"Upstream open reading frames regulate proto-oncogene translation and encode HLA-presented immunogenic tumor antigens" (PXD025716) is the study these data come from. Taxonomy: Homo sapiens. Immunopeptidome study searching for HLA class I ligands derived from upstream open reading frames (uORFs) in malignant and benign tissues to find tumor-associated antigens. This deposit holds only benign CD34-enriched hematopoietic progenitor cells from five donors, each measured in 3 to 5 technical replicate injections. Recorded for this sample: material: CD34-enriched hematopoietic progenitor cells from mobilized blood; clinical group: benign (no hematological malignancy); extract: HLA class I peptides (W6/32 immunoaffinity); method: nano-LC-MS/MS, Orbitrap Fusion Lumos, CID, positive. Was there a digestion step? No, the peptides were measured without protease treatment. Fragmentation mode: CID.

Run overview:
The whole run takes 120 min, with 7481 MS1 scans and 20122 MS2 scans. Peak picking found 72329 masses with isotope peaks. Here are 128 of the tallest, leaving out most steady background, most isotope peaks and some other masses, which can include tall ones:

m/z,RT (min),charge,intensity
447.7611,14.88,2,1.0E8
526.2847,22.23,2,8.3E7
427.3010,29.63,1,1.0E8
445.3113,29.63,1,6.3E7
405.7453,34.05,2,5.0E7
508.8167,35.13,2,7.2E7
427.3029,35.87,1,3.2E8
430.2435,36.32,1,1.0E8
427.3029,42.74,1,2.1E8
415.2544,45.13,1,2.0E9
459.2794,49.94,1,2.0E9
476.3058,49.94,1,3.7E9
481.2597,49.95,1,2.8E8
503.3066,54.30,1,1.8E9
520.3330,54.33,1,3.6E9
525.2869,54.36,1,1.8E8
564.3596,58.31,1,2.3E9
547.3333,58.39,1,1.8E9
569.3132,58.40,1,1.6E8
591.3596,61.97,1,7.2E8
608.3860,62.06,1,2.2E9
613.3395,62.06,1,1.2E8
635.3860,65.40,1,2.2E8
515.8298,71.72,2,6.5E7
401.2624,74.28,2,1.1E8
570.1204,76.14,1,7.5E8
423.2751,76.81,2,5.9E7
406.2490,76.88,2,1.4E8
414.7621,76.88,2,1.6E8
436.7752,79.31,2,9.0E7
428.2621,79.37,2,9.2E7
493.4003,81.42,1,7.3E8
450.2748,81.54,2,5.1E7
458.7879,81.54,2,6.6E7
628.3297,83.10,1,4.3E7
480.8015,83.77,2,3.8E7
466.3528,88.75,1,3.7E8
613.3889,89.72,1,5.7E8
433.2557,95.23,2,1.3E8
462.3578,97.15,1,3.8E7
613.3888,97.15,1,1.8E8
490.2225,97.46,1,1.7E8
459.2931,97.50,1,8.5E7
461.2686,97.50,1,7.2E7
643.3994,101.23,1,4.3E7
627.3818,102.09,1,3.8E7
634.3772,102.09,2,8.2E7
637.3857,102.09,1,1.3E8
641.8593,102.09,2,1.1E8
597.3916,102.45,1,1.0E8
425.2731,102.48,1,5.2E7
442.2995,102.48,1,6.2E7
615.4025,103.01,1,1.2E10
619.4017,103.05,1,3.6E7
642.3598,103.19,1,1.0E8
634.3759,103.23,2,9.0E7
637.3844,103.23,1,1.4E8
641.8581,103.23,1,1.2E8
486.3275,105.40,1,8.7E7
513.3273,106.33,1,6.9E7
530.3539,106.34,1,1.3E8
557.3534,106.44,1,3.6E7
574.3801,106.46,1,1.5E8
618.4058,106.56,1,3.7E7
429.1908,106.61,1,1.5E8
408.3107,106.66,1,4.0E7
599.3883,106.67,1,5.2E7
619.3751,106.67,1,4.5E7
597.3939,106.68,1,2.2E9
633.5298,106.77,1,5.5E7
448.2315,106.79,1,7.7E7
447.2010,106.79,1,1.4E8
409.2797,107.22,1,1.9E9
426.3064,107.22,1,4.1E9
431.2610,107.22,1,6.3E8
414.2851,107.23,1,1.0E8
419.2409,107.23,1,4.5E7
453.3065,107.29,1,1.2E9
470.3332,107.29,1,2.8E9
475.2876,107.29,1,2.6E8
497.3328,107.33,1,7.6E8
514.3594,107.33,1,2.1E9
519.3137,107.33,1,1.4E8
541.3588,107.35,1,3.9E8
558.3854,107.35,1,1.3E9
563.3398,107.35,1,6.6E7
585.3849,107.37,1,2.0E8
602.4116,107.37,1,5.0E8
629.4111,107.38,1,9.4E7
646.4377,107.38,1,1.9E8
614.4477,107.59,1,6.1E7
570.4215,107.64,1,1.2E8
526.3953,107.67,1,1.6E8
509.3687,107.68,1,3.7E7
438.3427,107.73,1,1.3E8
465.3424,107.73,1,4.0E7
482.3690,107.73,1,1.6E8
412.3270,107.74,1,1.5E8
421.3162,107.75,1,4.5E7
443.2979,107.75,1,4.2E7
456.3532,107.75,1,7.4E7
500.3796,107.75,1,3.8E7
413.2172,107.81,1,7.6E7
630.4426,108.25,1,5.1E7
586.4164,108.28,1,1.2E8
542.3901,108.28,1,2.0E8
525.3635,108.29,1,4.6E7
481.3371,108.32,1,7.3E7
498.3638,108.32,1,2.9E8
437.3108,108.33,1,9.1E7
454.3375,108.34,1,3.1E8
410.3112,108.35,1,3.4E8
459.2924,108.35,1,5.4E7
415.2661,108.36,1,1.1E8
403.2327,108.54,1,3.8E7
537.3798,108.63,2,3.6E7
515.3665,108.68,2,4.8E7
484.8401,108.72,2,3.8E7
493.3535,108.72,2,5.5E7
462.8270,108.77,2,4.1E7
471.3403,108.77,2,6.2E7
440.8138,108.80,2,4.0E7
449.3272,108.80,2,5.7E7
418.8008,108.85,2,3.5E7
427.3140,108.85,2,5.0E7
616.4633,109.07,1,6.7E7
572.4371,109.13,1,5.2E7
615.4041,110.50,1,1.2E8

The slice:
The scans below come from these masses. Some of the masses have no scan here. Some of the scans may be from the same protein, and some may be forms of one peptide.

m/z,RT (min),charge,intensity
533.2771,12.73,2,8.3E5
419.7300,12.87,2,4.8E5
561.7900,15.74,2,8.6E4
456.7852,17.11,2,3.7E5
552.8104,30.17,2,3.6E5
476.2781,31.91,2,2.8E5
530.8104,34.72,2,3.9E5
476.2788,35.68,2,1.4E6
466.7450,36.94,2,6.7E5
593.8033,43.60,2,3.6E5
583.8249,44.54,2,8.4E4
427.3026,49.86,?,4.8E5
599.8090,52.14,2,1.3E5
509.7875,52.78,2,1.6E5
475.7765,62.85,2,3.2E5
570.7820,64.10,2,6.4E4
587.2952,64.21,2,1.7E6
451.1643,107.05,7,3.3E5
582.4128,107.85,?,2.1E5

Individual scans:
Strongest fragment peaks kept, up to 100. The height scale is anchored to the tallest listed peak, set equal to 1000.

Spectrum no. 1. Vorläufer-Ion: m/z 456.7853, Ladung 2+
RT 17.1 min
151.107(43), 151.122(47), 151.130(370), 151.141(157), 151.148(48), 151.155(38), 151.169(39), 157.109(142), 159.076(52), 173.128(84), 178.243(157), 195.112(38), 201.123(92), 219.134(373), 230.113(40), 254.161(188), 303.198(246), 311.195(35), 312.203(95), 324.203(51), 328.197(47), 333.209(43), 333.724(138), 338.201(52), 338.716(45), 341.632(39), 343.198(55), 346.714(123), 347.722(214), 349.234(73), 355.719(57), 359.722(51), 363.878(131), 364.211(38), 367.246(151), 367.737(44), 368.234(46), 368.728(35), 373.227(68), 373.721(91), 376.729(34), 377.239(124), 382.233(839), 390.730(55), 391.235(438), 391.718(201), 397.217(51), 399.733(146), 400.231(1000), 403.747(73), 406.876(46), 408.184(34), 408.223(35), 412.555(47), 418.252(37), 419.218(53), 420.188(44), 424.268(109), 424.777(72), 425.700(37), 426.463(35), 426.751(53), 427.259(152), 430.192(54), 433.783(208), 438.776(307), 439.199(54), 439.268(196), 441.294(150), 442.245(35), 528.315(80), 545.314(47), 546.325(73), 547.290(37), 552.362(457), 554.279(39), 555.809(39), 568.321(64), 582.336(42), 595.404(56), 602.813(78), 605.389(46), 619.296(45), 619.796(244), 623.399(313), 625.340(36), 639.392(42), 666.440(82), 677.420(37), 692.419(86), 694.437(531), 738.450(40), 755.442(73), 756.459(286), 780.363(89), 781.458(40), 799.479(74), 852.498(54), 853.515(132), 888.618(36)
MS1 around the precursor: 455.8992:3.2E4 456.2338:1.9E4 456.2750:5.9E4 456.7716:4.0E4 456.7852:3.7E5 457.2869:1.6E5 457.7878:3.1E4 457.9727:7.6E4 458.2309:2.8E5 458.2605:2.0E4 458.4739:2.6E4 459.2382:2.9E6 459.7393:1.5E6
Ions assigned: 382.233 b8-H2O^2; 694.437 b7; 552.362 b5; 391.235 b8^2; 219.134 y2; 623.399 b6; 756.459 y8; 303.198 b6-H2O^2; 347.722 b7^2; 254.161 b2; 367.246 b3; 424.268 b4; 312.203 b6^2; 201.123 y2-H2O; 666.440 a7; 528.315 y6-H2O; 349.234 b3-H2O; 546.325 y6; 595.404 a6; 343.198 y4-H2O; 159.076 internal AS; 328.197 internal GKAA; 605.389 b6-H2O; 338.716 b7-H2O^2; 738.450 y8-H2O; 230.113 internal AAS
Suggested sequence: RPLGKAASL - 99%
Protein: Eukaryotic translation initiation factor 4 gamma 1 (EIF4G1, Q04637)

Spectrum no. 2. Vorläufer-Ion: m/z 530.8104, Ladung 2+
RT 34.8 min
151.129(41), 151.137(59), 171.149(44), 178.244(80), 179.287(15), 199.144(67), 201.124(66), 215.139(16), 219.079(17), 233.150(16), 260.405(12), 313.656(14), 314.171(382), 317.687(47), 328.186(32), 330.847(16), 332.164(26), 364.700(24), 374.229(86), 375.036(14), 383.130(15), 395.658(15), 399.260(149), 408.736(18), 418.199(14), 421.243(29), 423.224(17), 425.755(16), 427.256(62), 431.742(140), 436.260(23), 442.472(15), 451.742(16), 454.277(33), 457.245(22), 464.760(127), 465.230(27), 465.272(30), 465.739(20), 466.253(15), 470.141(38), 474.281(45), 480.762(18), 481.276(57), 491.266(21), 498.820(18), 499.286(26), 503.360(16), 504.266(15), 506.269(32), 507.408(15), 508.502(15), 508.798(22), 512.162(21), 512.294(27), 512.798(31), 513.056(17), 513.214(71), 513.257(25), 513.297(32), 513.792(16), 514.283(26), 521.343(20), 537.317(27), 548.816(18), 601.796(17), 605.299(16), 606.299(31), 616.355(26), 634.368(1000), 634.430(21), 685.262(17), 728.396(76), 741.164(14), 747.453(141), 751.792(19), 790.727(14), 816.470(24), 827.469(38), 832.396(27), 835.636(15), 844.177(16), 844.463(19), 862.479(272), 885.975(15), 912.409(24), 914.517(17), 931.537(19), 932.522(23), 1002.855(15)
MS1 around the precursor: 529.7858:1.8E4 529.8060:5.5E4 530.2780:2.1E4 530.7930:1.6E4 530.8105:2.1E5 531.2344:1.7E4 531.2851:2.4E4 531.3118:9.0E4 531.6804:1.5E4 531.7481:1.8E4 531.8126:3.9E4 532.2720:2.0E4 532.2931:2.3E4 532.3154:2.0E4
Ions assigned: 634.368 y5; 314.171 b3; 862.479 y7; 399.260 a4; 747.453 y6; 431.742 y7^2; 374.229 y6^2; 199.144 b2; 427.256 b4; 481.276 y8^2; 317.687 y5^2; 171.149 a2; 328.186 internal VDI; 537.317 y4; 616.355 y5-H2O; 844.463 y7-H2O; 914.517 b8
Suggested sequence: VVDIPFRSK - 99%
Protein: Exonuclease 3'-5' domain-containing protein 2 (EXD2, Q9NVH0)

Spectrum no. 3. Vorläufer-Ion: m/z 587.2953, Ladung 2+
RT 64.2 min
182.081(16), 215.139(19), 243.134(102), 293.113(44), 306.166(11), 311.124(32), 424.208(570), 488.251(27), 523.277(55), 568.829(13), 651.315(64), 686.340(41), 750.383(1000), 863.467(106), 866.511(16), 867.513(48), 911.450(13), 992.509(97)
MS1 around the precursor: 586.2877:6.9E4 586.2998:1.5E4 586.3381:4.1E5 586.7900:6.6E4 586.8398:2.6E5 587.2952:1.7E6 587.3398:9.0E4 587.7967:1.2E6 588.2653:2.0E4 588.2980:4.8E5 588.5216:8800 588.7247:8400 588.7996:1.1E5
Ions assigned: 750.383 b6; 424.208 y3; 863.467 b7; 243.134 internal IE; 992.509 b8; 651.315 b5; 523.277 y4; 293.113 y2-H2O; 686.340 y5; 311.124 y2; 488.251 b4; 215.139 internal IE-CO; 182.081 y1; 911.450 y7
Suggested sequence: VYPQYVIEY - 99%
Protein: Zinc finger CCCH-type antiviral protein 1 (ZC3HAV1, Q7Z2W4)

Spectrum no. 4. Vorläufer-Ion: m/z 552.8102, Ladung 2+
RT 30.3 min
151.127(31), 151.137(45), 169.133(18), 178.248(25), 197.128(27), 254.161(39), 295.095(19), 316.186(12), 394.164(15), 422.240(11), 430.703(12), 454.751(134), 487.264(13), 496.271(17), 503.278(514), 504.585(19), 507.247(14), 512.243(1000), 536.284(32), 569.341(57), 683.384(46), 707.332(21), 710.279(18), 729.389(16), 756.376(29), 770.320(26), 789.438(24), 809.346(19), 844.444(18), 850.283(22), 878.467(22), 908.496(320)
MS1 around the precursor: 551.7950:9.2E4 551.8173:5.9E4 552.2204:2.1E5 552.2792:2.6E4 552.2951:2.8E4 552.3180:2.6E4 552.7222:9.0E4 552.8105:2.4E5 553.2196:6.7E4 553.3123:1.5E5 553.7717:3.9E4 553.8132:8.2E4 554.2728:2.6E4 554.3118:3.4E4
Ions assigned: 503.278 y9^2; 908.496 y8; 454.751 y8^2; 569.341 y5; 683.384 y6; 254.161 internal PR; 536.284 b5; 197.128 b2; 789.438 b7; 169.133 a2; 487.264 b9^2; 316.186 y3; 422.240 b4
Suggested sequence: VPPQNPRPSL - 99%
Protein: Runt-related transcription factor 2 (RUNX2, Q13950)

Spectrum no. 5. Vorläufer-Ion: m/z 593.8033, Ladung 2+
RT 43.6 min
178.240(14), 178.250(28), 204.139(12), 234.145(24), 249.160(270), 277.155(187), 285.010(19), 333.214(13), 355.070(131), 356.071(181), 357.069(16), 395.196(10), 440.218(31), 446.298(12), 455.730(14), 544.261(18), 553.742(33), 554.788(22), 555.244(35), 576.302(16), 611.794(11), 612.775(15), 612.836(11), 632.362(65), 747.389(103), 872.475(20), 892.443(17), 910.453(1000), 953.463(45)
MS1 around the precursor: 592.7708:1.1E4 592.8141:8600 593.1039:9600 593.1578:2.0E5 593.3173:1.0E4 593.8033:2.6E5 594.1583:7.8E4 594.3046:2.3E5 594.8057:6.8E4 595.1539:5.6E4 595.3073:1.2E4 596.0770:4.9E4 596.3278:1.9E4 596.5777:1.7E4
Ions assigned: 910.453 y8; 249.160 a2; 277.155 b2; 747.389 y7; 632.362 y6; 953.463 b8; 555.244 b4; 440.218 b3; 234.145 y2; 892.443 y8-H2O; 455.730 y8^2; 333.214 y3; 446.298 y4
Suggested sequence: YIYDGELVSK - 99%
Protein: UDP-N-acetylglucosamine transporter (SLC35A3, Q9Y2D2)

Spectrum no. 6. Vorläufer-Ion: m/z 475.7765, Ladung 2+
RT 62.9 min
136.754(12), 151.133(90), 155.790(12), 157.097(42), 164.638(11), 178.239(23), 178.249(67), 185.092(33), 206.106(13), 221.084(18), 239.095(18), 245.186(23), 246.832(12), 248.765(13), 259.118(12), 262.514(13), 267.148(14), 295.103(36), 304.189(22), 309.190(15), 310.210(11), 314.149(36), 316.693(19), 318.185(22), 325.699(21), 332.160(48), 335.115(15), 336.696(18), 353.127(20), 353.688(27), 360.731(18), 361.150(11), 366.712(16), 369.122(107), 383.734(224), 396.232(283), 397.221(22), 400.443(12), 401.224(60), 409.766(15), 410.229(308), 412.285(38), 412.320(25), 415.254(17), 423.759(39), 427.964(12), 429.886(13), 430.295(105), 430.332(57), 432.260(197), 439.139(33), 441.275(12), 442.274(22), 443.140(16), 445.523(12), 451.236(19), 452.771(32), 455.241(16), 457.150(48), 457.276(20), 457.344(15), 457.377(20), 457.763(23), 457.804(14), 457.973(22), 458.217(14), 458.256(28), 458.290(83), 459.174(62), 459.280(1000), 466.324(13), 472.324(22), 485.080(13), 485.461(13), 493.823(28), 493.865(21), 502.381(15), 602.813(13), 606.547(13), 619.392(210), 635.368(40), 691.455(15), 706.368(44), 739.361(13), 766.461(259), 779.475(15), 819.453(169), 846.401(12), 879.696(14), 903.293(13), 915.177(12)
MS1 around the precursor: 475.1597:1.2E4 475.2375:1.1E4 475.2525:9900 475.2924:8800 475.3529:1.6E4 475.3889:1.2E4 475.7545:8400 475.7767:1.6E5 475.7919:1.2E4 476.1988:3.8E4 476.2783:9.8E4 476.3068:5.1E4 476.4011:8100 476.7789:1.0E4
Ions assigned: 410.229 b7^2; 766.461 y6; 383.734 y6^2; 619.392 y5; 432.260 y7^2; 819.453 b7; 401.224 b7-H2O^2; 332.160 b3; 706.368 b6; 157.097 a2; 314.149 b3-H2O; 185.092 b2; 353.688 b6^2; 245.186 y2; 472.324 y4
Suggested sequence: SPFFRALL - 99%
Protein: Armadillo repeat-containing protein 5 (ARMC5, Q96C12)

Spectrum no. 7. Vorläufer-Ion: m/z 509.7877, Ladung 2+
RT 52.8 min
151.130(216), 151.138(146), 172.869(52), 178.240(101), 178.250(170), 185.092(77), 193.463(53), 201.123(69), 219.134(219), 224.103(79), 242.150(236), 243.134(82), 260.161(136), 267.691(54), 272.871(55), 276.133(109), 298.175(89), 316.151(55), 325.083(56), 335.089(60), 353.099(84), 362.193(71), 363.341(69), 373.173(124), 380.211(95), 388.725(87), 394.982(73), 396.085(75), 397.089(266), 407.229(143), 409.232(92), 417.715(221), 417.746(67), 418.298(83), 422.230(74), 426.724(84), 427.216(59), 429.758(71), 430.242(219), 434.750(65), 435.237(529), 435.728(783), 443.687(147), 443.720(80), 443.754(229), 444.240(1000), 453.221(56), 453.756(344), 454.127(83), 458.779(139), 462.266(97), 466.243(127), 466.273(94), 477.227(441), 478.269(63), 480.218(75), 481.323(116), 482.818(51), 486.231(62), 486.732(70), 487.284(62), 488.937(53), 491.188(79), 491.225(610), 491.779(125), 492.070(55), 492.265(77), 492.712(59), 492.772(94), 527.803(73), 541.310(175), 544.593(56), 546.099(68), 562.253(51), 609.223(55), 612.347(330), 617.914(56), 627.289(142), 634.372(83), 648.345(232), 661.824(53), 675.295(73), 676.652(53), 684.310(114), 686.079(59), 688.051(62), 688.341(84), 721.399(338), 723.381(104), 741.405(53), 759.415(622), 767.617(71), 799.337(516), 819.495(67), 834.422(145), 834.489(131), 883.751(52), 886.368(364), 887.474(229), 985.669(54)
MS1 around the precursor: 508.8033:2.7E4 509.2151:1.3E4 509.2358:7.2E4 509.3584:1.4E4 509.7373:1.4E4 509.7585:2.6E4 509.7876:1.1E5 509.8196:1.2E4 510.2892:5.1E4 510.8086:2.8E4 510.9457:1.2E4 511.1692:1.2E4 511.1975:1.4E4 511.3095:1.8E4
Ions assigned: 444.240 b8^2; 435.728 b8-NH3^2; 759.415 b7; 435.237 b8-H2O^2; 721.399 y6; 612.347 b6; 242.150 y2-H2O; 887.474 b8; 541.310 b5; 407.229 y3; 260.161 y2; 834.489 y7; 380.211 b7^2; 466.273 y8^2; 409.232 y7-NH3^2; 298.175 b3; 634.372 y5; 243.134 y2-NH3; 185.092 b2; 417.746 y7^2; 478.269 y4; 741.405 b7-H2O
Suggested sequence: SPLSRAFQL - 99%
Protein: Sterol regulatory element-binding protein cleavage-activating protein (SCAP, Q12770)

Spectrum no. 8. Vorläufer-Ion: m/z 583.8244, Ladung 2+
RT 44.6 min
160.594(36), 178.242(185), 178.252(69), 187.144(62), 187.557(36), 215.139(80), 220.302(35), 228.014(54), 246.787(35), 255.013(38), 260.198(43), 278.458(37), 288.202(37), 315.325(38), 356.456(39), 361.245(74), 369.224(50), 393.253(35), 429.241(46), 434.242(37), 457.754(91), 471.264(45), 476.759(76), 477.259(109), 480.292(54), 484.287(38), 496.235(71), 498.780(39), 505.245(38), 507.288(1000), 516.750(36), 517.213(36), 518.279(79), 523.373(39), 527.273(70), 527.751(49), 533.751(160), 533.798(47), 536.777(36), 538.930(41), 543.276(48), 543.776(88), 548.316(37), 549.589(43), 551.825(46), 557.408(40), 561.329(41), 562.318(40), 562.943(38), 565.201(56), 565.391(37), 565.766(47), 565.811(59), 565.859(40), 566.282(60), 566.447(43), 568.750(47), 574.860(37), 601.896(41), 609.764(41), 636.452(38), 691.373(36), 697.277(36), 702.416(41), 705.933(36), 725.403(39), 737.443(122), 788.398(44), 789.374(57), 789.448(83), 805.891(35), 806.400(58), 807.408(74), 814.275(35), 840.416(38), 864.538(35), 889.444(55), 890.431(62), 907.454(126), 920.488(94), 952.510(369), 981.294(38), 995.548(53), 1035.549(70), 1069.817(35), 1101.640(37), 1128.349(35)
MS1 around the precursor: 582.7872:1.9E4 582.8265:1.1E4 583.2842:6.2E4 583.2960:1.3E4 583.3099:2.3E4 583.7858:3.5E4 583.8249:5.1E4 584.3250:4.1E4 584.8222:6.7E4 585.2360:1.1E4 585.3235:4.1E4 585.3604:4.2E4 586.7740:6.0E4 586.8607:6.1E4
Ions assigned: 952.510 y8; 907.454 b8; 789.448 y7; 215.139 b2; 518.279 b9^2; 476.759 y8^2; 361.245 y3; 1035.549 b9; 890.431 b8-NH3; 187.144 a2; 806.400 b7; 789.374 b7-NH3; 889.444 b8-H2O; 788.398 b7-H2O; 260.198 y2; 702.416 y6
Suggested sequence: TLYSNNITKL - 99%
Protein: NAD(P) transhydrogenase, mitochondrial (NNT, Q13423)

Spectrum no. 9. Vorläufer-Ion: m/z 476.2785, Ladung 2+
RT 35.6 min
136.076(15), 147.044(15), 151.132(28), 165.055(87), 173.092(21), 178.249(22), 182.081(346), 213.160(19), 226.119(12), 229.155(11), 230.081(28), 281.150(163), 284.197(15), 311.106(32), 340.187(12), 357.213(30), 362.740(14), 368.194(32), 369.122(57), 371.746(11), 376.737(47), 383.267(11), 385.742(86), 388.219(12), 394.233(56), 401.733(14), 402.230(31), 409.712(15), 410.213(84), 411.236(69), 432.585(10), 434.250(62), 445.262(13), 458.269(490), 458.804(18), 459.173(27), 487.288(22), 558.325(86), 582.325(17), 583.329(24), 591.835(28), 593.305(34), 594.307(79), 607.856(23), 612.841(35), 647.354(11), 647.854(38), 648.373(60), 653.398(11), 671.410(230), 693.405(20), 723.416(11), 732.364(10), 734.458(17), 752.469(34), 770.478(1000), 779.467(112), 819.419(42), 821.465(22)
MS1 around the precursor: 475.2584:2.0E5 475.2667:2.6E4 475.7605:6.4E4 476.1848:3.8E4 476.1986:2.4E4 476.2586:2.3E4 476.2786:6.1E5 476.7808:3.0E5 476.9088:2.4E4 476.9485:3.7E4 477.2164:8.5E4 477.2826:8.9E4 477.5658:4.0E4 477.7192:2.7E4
Ions assigned: 770.478 b8; 182.081 y1; 671.410 b7; 281.150 y2; 779.467 y7; 558.325 b6; 385.742 b8^2; 394.233 y3; 376.737 b8-H2O^2; 752.469 b8-H2O; 487.288 b5; 173.092 b2; 213.160 internal LV; 284.197 internal VAL; 136.076 immonium Y; 388.219 b4; 383.267 internal VALV; 653.398 b7-H2O
Suggested sequence: ATSKVALVY - 99%
Protein: ATP synthase F(1) complex subunit beta, mitochondrial (ATP5F1B, P06576)

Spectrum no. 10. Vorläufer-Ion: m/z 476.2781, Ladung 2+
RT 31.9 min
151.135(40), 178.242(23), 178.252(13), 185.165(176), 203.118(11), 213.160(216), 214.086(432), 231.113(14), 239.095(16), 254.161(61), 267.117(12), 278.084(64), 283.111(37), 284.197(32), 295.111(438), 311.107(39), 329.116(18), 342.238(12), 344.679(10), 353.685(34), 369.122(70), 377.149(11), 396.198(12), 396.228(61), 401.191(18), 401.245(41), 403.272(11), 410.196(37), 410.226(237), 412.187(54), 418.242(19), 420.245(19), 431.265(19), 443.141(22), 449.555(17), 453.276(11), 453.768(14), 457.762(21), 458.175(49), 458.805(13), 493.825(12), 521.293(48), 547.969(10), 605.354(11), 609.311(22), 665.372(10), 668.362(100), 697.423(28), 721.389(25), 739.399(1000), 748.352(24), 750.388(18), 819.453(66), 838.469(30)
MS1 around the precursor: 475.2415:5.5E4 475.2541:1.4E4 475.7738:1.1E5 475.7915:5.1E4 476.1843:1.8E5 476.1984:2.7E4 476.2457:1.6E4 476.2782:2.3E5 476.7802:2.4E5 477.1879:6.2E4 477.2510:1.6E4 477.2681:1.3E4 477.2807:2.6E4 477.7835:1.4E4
Ions assigned: 739.399 y7; 213.160 b2; 185.165 a2; 668.362 y6; 521.293 y5; 284.197 b3; 838.469 y8; 721.389 y7-H2O; 420.245 y4; 431.265 b4; 403.272 a4
Suggested sequence: IVAFTTATK - 99%
Protein: Dolichyl-phosphate beta-glucosyltransferase (ALG5, Q9Y673)

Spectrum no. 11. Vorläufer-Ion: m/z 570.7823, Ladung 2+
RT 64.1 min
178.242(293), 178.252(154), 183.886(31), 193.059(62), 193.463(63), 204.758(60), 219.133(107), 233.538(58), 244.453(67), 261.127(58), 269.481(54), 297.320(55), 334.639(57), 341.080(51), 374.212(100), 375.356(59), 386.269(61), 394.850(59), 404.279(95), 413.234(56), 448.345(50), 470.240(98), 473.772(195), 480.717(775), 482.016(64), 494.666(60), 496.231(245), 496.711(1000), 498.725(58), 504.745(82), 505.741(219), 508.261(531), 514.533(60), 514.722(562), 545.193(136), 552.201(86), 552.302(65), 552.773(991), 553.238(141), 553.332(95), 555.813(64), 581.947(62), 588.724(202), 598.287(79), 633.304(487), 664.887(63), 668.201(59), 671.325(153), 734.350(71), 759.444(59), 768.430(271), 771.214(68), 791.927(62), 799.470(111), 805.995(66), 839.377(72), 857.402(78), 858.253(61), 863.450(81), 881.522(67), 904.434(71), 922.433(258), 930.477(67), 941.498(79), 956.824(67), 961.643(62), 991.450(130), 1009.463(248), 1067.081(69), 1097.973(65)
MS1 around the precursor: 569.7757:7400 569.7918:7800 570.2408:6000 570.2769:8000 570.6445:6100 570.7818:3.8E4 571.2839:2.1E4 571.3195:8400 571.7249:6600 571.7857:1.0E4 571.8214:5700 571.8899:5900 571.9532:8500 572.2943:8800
Ions assigned: 508.261 y5; 633.304 b5; 922.433 b8; 1009.463 b9; 671.325 y6; 991.450 b9-H2O; 219.133 y2; 470.240 b4; 857.402 y7; 734.350 b6
Suggested sequence: SPVWYTSTSL - 99%
Protein: Zinc finger MYM-type protein 2 (ZMYM2, Q9UBW7)

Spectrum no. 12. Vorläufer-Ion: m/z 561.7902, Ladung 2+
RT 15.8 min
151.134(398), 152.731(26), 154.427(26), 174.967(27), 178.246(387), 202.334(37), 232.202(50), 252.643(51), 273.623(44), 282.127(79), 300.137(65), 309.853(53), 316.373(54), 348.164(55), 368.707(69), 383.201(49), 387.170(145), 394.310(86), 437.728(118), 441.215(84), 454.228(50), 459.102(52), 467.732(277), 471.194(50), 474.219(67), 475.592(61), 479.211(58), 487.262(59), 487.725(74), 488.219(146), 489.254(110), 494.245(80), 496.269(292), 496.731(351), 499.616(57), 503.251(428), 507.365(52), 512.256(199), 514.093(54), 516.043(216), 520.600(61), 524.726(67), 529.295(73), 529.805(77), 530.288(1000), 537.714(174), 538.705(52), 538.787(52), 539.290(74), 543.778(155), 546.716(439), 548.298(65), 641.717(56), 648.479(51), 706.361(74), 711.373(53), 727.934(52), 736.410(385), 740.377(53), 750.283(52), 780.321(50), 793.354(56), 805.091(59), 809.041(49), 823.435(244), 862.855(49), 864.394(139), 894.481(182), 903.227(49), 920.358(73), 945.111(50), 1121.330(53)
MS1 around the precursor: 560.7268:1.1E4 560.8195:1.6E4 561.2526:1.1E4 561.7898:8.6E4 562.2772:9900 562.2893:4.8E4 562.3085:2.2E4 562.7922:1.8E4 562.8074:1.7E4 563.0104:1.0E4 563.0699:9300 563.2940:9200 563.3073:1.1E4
Ions assigned: 503.251 b10^2; 736.410 y7; 496.269 y10^2; 467.732 b9^2; 823.435 y8; 894.481 y9; 387.170 b4; 494.245 b10-H2O^2; 282.127 b3-H2O; 368.707 y7^2; 548.298 internal PQKGH; 300.137 b3; 487.262 y10-H2O^2; 740.377 b7; 383.201 y4
Suggested sequence: MPASPQKGHAV - 99%
Protein: Dynamin-1-like protein (DNM1L, O00429)

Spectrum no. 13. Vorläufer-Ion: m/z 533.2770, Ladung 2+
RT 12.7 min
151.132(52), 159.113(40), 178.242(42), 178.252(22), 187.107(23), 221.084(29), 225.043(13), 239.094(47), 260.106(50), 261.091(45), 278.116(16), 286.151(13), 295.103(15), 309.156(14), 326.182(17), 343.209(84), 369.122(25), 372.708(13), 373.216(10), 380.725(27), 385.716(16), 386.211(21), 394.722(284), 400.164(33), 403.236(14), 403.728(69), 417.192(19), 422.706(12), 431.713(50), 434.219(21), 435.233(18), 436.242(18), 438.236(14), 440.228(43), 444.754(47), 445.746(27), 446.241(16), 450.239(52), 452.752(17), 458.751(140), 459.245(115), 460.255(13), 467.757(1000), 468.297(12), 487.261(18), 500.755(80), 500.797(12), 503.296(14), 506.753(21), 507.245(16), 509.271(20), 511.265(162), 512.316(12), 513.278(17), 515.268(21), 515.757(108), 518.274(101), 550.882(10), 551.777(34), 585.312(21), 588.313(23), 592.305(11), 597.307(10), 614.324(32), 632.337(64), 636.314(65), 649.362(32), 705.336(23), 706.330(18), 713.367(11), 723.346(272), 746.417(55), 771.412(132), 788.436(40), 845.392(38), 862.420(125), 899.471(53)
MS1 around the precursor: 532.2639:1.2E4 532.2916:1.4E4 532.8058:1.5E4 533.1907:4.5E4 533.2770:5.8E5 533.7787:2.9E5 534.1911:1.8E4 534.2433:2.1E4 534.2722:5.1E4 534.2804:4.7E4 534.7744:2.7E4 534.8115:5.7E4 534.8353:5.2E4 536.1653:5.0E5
Ions assigned: 394.722 b7^2; 723.346 y6; 458.751 b8^2; 771.412 b7-NH3; 862.420 y7-NH3; 343.209 b3; 636.314 y5; 632.337 b6; 899.471 b8-NH3; 450.239 b8-NH3^2; 431.713 y7-NH3^2; 260.106 y2-H2O; 261.091 y2-NH3; 440.228 y7^2; 788.436 b7; 159.113 a2; 614.324 b6-H2O; 705.336 y6-H2O; 187.107 b2; 386.211 b7-NH3^2; 434.219 y3; 417.192 y3-NH3; 487.261 internal TTRQ; 326.182 b3-NH3; 513.278 b5-H2O; 278.116 y2; 385.716 b7-H2O^2
Suggested sequence: SVRSTTRQM - 99%
Protein: Microtubule organization protein AKNA (AKNA, Q7Z591)

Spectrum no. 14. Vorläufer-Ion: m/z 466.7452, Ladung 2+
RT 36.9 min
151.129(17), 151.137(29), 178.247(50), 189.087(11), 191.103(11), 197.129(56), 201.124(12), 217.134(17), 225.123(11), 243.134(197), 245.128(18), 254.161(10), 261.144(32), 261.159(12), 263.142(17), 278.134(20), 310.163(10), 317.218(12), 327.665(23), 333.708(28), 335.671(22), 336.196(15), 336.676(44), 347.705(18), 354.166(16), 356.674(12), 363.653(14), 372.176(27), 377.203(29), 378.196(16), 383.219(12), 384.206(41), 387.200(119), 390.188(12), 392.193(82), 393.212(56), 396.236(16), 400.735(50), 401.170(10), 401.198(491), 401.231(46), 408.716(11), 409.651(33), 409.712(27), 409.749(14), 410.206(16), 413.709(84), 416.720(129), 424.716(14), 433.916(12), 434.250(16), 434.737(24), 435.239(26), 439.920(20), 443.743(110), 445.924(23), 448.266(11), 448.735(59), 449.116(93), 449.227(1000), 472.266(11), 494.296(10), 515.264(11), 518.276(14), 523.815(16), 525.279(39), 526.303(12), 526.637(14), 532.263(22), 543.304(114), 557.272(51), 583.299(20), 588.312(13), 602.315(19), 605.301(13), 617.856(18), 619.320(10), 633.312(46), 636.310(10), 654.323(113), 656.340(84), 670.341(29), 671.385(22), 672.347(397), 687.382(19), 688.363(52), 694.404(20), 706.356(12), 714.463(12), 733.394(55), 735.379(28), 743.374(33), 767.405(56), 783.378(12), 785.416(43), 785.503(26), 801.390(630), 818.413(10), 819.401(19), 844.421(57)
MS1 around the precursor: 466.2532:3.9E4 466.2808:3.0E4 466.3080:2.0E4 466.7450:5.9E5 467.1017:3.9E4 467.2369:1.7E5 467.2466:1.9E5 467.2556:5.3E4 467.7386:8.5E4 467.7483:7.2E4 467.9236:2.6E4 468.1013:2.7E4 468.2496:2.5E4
Ions assigned: 801.390 b7; 401.198 b7^2; 672.347 b6; 243.134 y2-H2O; 543.304 b5; 654.323 internal PRAAEE; 392.193 b7-H2O^2; 393.212 y7^2; 767.405 y7-H2O; 688.363 y6; 401.231 b3; 336.676 b6^2; 785.416 y7; 384.206 b3-NH3; 525.279 internal PRAAE; 261.144 y2; 372.176 y3-H2O; 532.263 y5; 245.128 b2; 217.134 a2; 396.236 internal PRAA; 390.188 y3; 783.378 b7-H2O; 383.219 b3-H2O; 472.266 b4; 401.170 internal AAEE; 254.161 internal PR
Suggested sequence: FPRAAEEL - 99%
Protein: Zinc finger MYM-type protein 2 (ZMYM2, Q9UBW7)

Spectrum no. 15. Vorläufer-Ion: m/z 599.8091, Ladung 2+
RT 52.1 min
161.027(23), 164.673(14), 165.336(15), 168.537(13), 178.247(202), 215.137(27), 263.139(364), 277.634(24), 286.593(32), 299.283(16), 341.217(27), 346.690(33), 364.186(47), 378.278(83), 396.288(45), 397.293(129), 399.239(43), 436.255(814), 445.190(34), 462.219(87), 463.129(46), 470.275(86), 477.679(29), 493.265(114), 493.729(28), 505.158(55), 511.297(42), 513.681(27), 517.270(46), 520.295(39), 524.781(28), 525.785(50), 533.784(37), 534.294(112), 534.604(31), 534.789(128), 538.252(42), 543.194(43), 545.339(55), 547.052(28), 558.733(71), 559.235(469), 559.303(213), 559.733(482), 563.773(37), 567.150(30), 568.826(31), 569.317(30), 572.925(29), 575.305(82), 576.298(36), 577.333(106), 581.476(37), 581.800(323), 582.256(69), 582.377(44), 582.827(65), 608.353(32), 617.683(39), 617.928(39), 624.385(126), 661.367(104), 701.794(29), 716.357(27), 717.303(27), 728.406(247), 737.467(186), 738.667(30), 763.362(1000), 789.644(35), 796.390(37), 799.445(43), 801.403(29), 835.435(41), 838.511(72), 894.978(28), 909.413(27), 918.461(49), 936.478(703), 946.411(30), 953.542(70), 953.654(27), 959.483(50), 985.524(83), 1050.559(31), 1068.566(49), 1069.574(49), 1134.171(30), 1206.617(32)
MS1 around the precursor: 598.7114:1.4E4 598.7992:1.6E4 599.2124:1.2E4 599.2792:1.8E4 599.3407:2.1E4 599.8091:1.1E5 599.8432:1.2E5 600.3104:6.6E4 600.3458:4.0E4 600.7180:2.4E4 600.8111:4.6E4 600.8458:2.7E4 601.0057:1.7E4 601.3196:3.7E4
Ions assigned: 763.362 y7; 436.255 b5; 936.478 b10; 263.139 y2; 661.367 b7; 959.483 y9; 918.461 b10-H2O; 364.186 y3; 538.252 y5; 835.435 b9
Suggested sequence: APAPVPQSSTPF - 90%
Protein: DDB1- and CUL4-associated factor 11 (DCAF11, Q8TEB1)
Likely co-fragmented peptide: SPRGIILTDNL, charge 2, m/z 599.84; its peaks: 462.219 y4; 511.297 b5; 575.305 y5; 624.385 b6; 737.467 b7; 838.511 b8; 953.542 b9

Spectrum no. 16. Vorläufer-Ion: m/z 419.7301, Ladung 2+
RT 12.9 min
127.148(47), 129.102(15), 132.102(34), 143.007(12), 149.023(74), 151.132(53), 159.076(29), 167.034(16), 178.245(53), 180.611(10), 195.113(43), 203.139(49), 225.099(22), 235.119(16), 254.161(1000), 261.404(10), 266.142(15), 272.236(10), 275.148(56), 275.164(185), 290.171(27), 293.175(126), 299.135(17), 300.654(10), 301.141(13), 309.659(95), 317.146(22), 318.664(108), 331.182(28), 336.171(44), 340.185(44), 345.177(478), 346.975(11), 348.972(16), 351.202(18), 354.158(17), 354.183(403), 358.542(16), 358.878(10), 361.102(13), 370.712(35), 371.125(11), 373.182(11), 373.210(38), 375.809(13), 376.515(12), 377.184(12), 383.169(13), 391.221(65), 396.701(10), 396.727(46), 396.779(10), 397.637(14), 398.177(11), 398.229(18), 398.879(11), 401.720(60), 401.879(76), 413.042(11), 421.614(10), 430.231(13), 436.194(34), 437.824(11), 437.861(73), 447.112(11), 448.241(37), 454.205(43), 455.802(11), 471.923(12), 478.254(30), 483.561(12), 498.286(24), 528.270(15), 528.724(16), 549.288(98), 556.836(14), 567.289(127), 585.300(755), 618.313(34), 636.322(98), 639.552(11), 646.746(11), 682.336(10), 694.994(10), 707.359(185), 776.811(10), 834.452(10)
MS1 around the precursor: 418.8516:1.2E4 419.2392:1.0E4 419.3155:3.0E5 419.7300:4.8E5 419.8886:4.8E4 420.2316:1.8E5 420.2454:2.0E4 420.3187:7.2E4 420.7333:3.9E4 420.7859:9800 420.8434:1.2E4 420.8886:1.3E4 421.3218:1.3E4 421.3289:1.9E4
Ions assigned: 254.161 b2; 585.300 y6; 345.177 b7-H2O^2; 354.183 b7^2; 707.359 b7; 567.289 y6-H2O; 318.664 b6^2; 636.322 b6; 549.288 b5; 309.659 b6-H2O^2; 391.221 b3; 275.148 b5^2; 203.139 y2; 373.210 b3-H2O; 448.241 y5; 132.102 y1; 618.313 b6-H2O; 478.254 b4; 159.076 internal SA; 290.171 y3; 225.099 internal HS; 317.146 internal SASA; 235.119 internal PH; 266.142 b5-H2O^2; 430.231 y5-H2O; 383.169 internal HSAS
Suggested sequence: RPHSASAL - 98%
Protein: Thrombopoietin receptor (MPL, P40238)

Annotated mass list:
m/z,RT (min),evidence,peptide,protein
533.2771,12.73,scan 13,SVRSTTRQM,AKNA
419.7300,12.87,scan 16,RPHSASAL,MPL
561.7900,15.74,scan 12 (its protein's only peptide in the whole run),MPASPQKGHAV,DNM1L (rests on one peptide)
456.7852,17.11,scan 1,RPLGKAASL,EIF4G1
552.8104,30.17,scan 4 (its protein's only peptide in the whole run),VPPQNPRPSL,RUNX2 (rests on one peptide)
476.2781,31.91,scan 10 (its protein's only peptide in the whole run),IVAFTTATK,ALG5 (rests on one peptide)
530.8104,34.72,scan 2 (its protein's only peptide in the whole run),VVDIPFRSK,EXD2 (rests on one peptide)
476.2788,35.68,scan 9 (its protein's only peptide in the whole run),ATSKVALVY,ATP5F1B (rests on one peptide)
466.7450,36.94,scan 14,FPRAAEEL,ZMYM2
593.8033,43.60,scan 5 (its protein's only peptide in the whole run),YIYDGELVSK,SLC35A3 (rests on one peptide)
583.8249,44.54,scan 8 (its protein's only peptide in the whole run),TLYSNNITKL,NNT (rests on one peptide)
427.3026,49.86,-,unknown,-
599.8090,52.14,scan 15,APAPVPQSSTPF,DCAF11
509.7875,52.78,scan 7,SPLSRAFQL,SCAP
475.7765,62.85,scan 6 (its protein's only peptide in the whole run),SPFFRALL,ARMC5 (rests on one peptide)
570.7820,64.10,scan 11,SPVWYTSTSL,ZMYM2
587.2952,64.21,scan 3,VYPQYVIEY,ZC3HAV1
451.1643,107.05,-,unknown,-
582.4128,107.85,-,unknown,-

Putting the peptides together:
- Scans 11 and 14: 2 peptides of Zinc finger MYM-type protein 2 (ZMYM2, Q9UBW7). These scans cover residues 1010-1017 and 1337-1346 of its 1377 residues.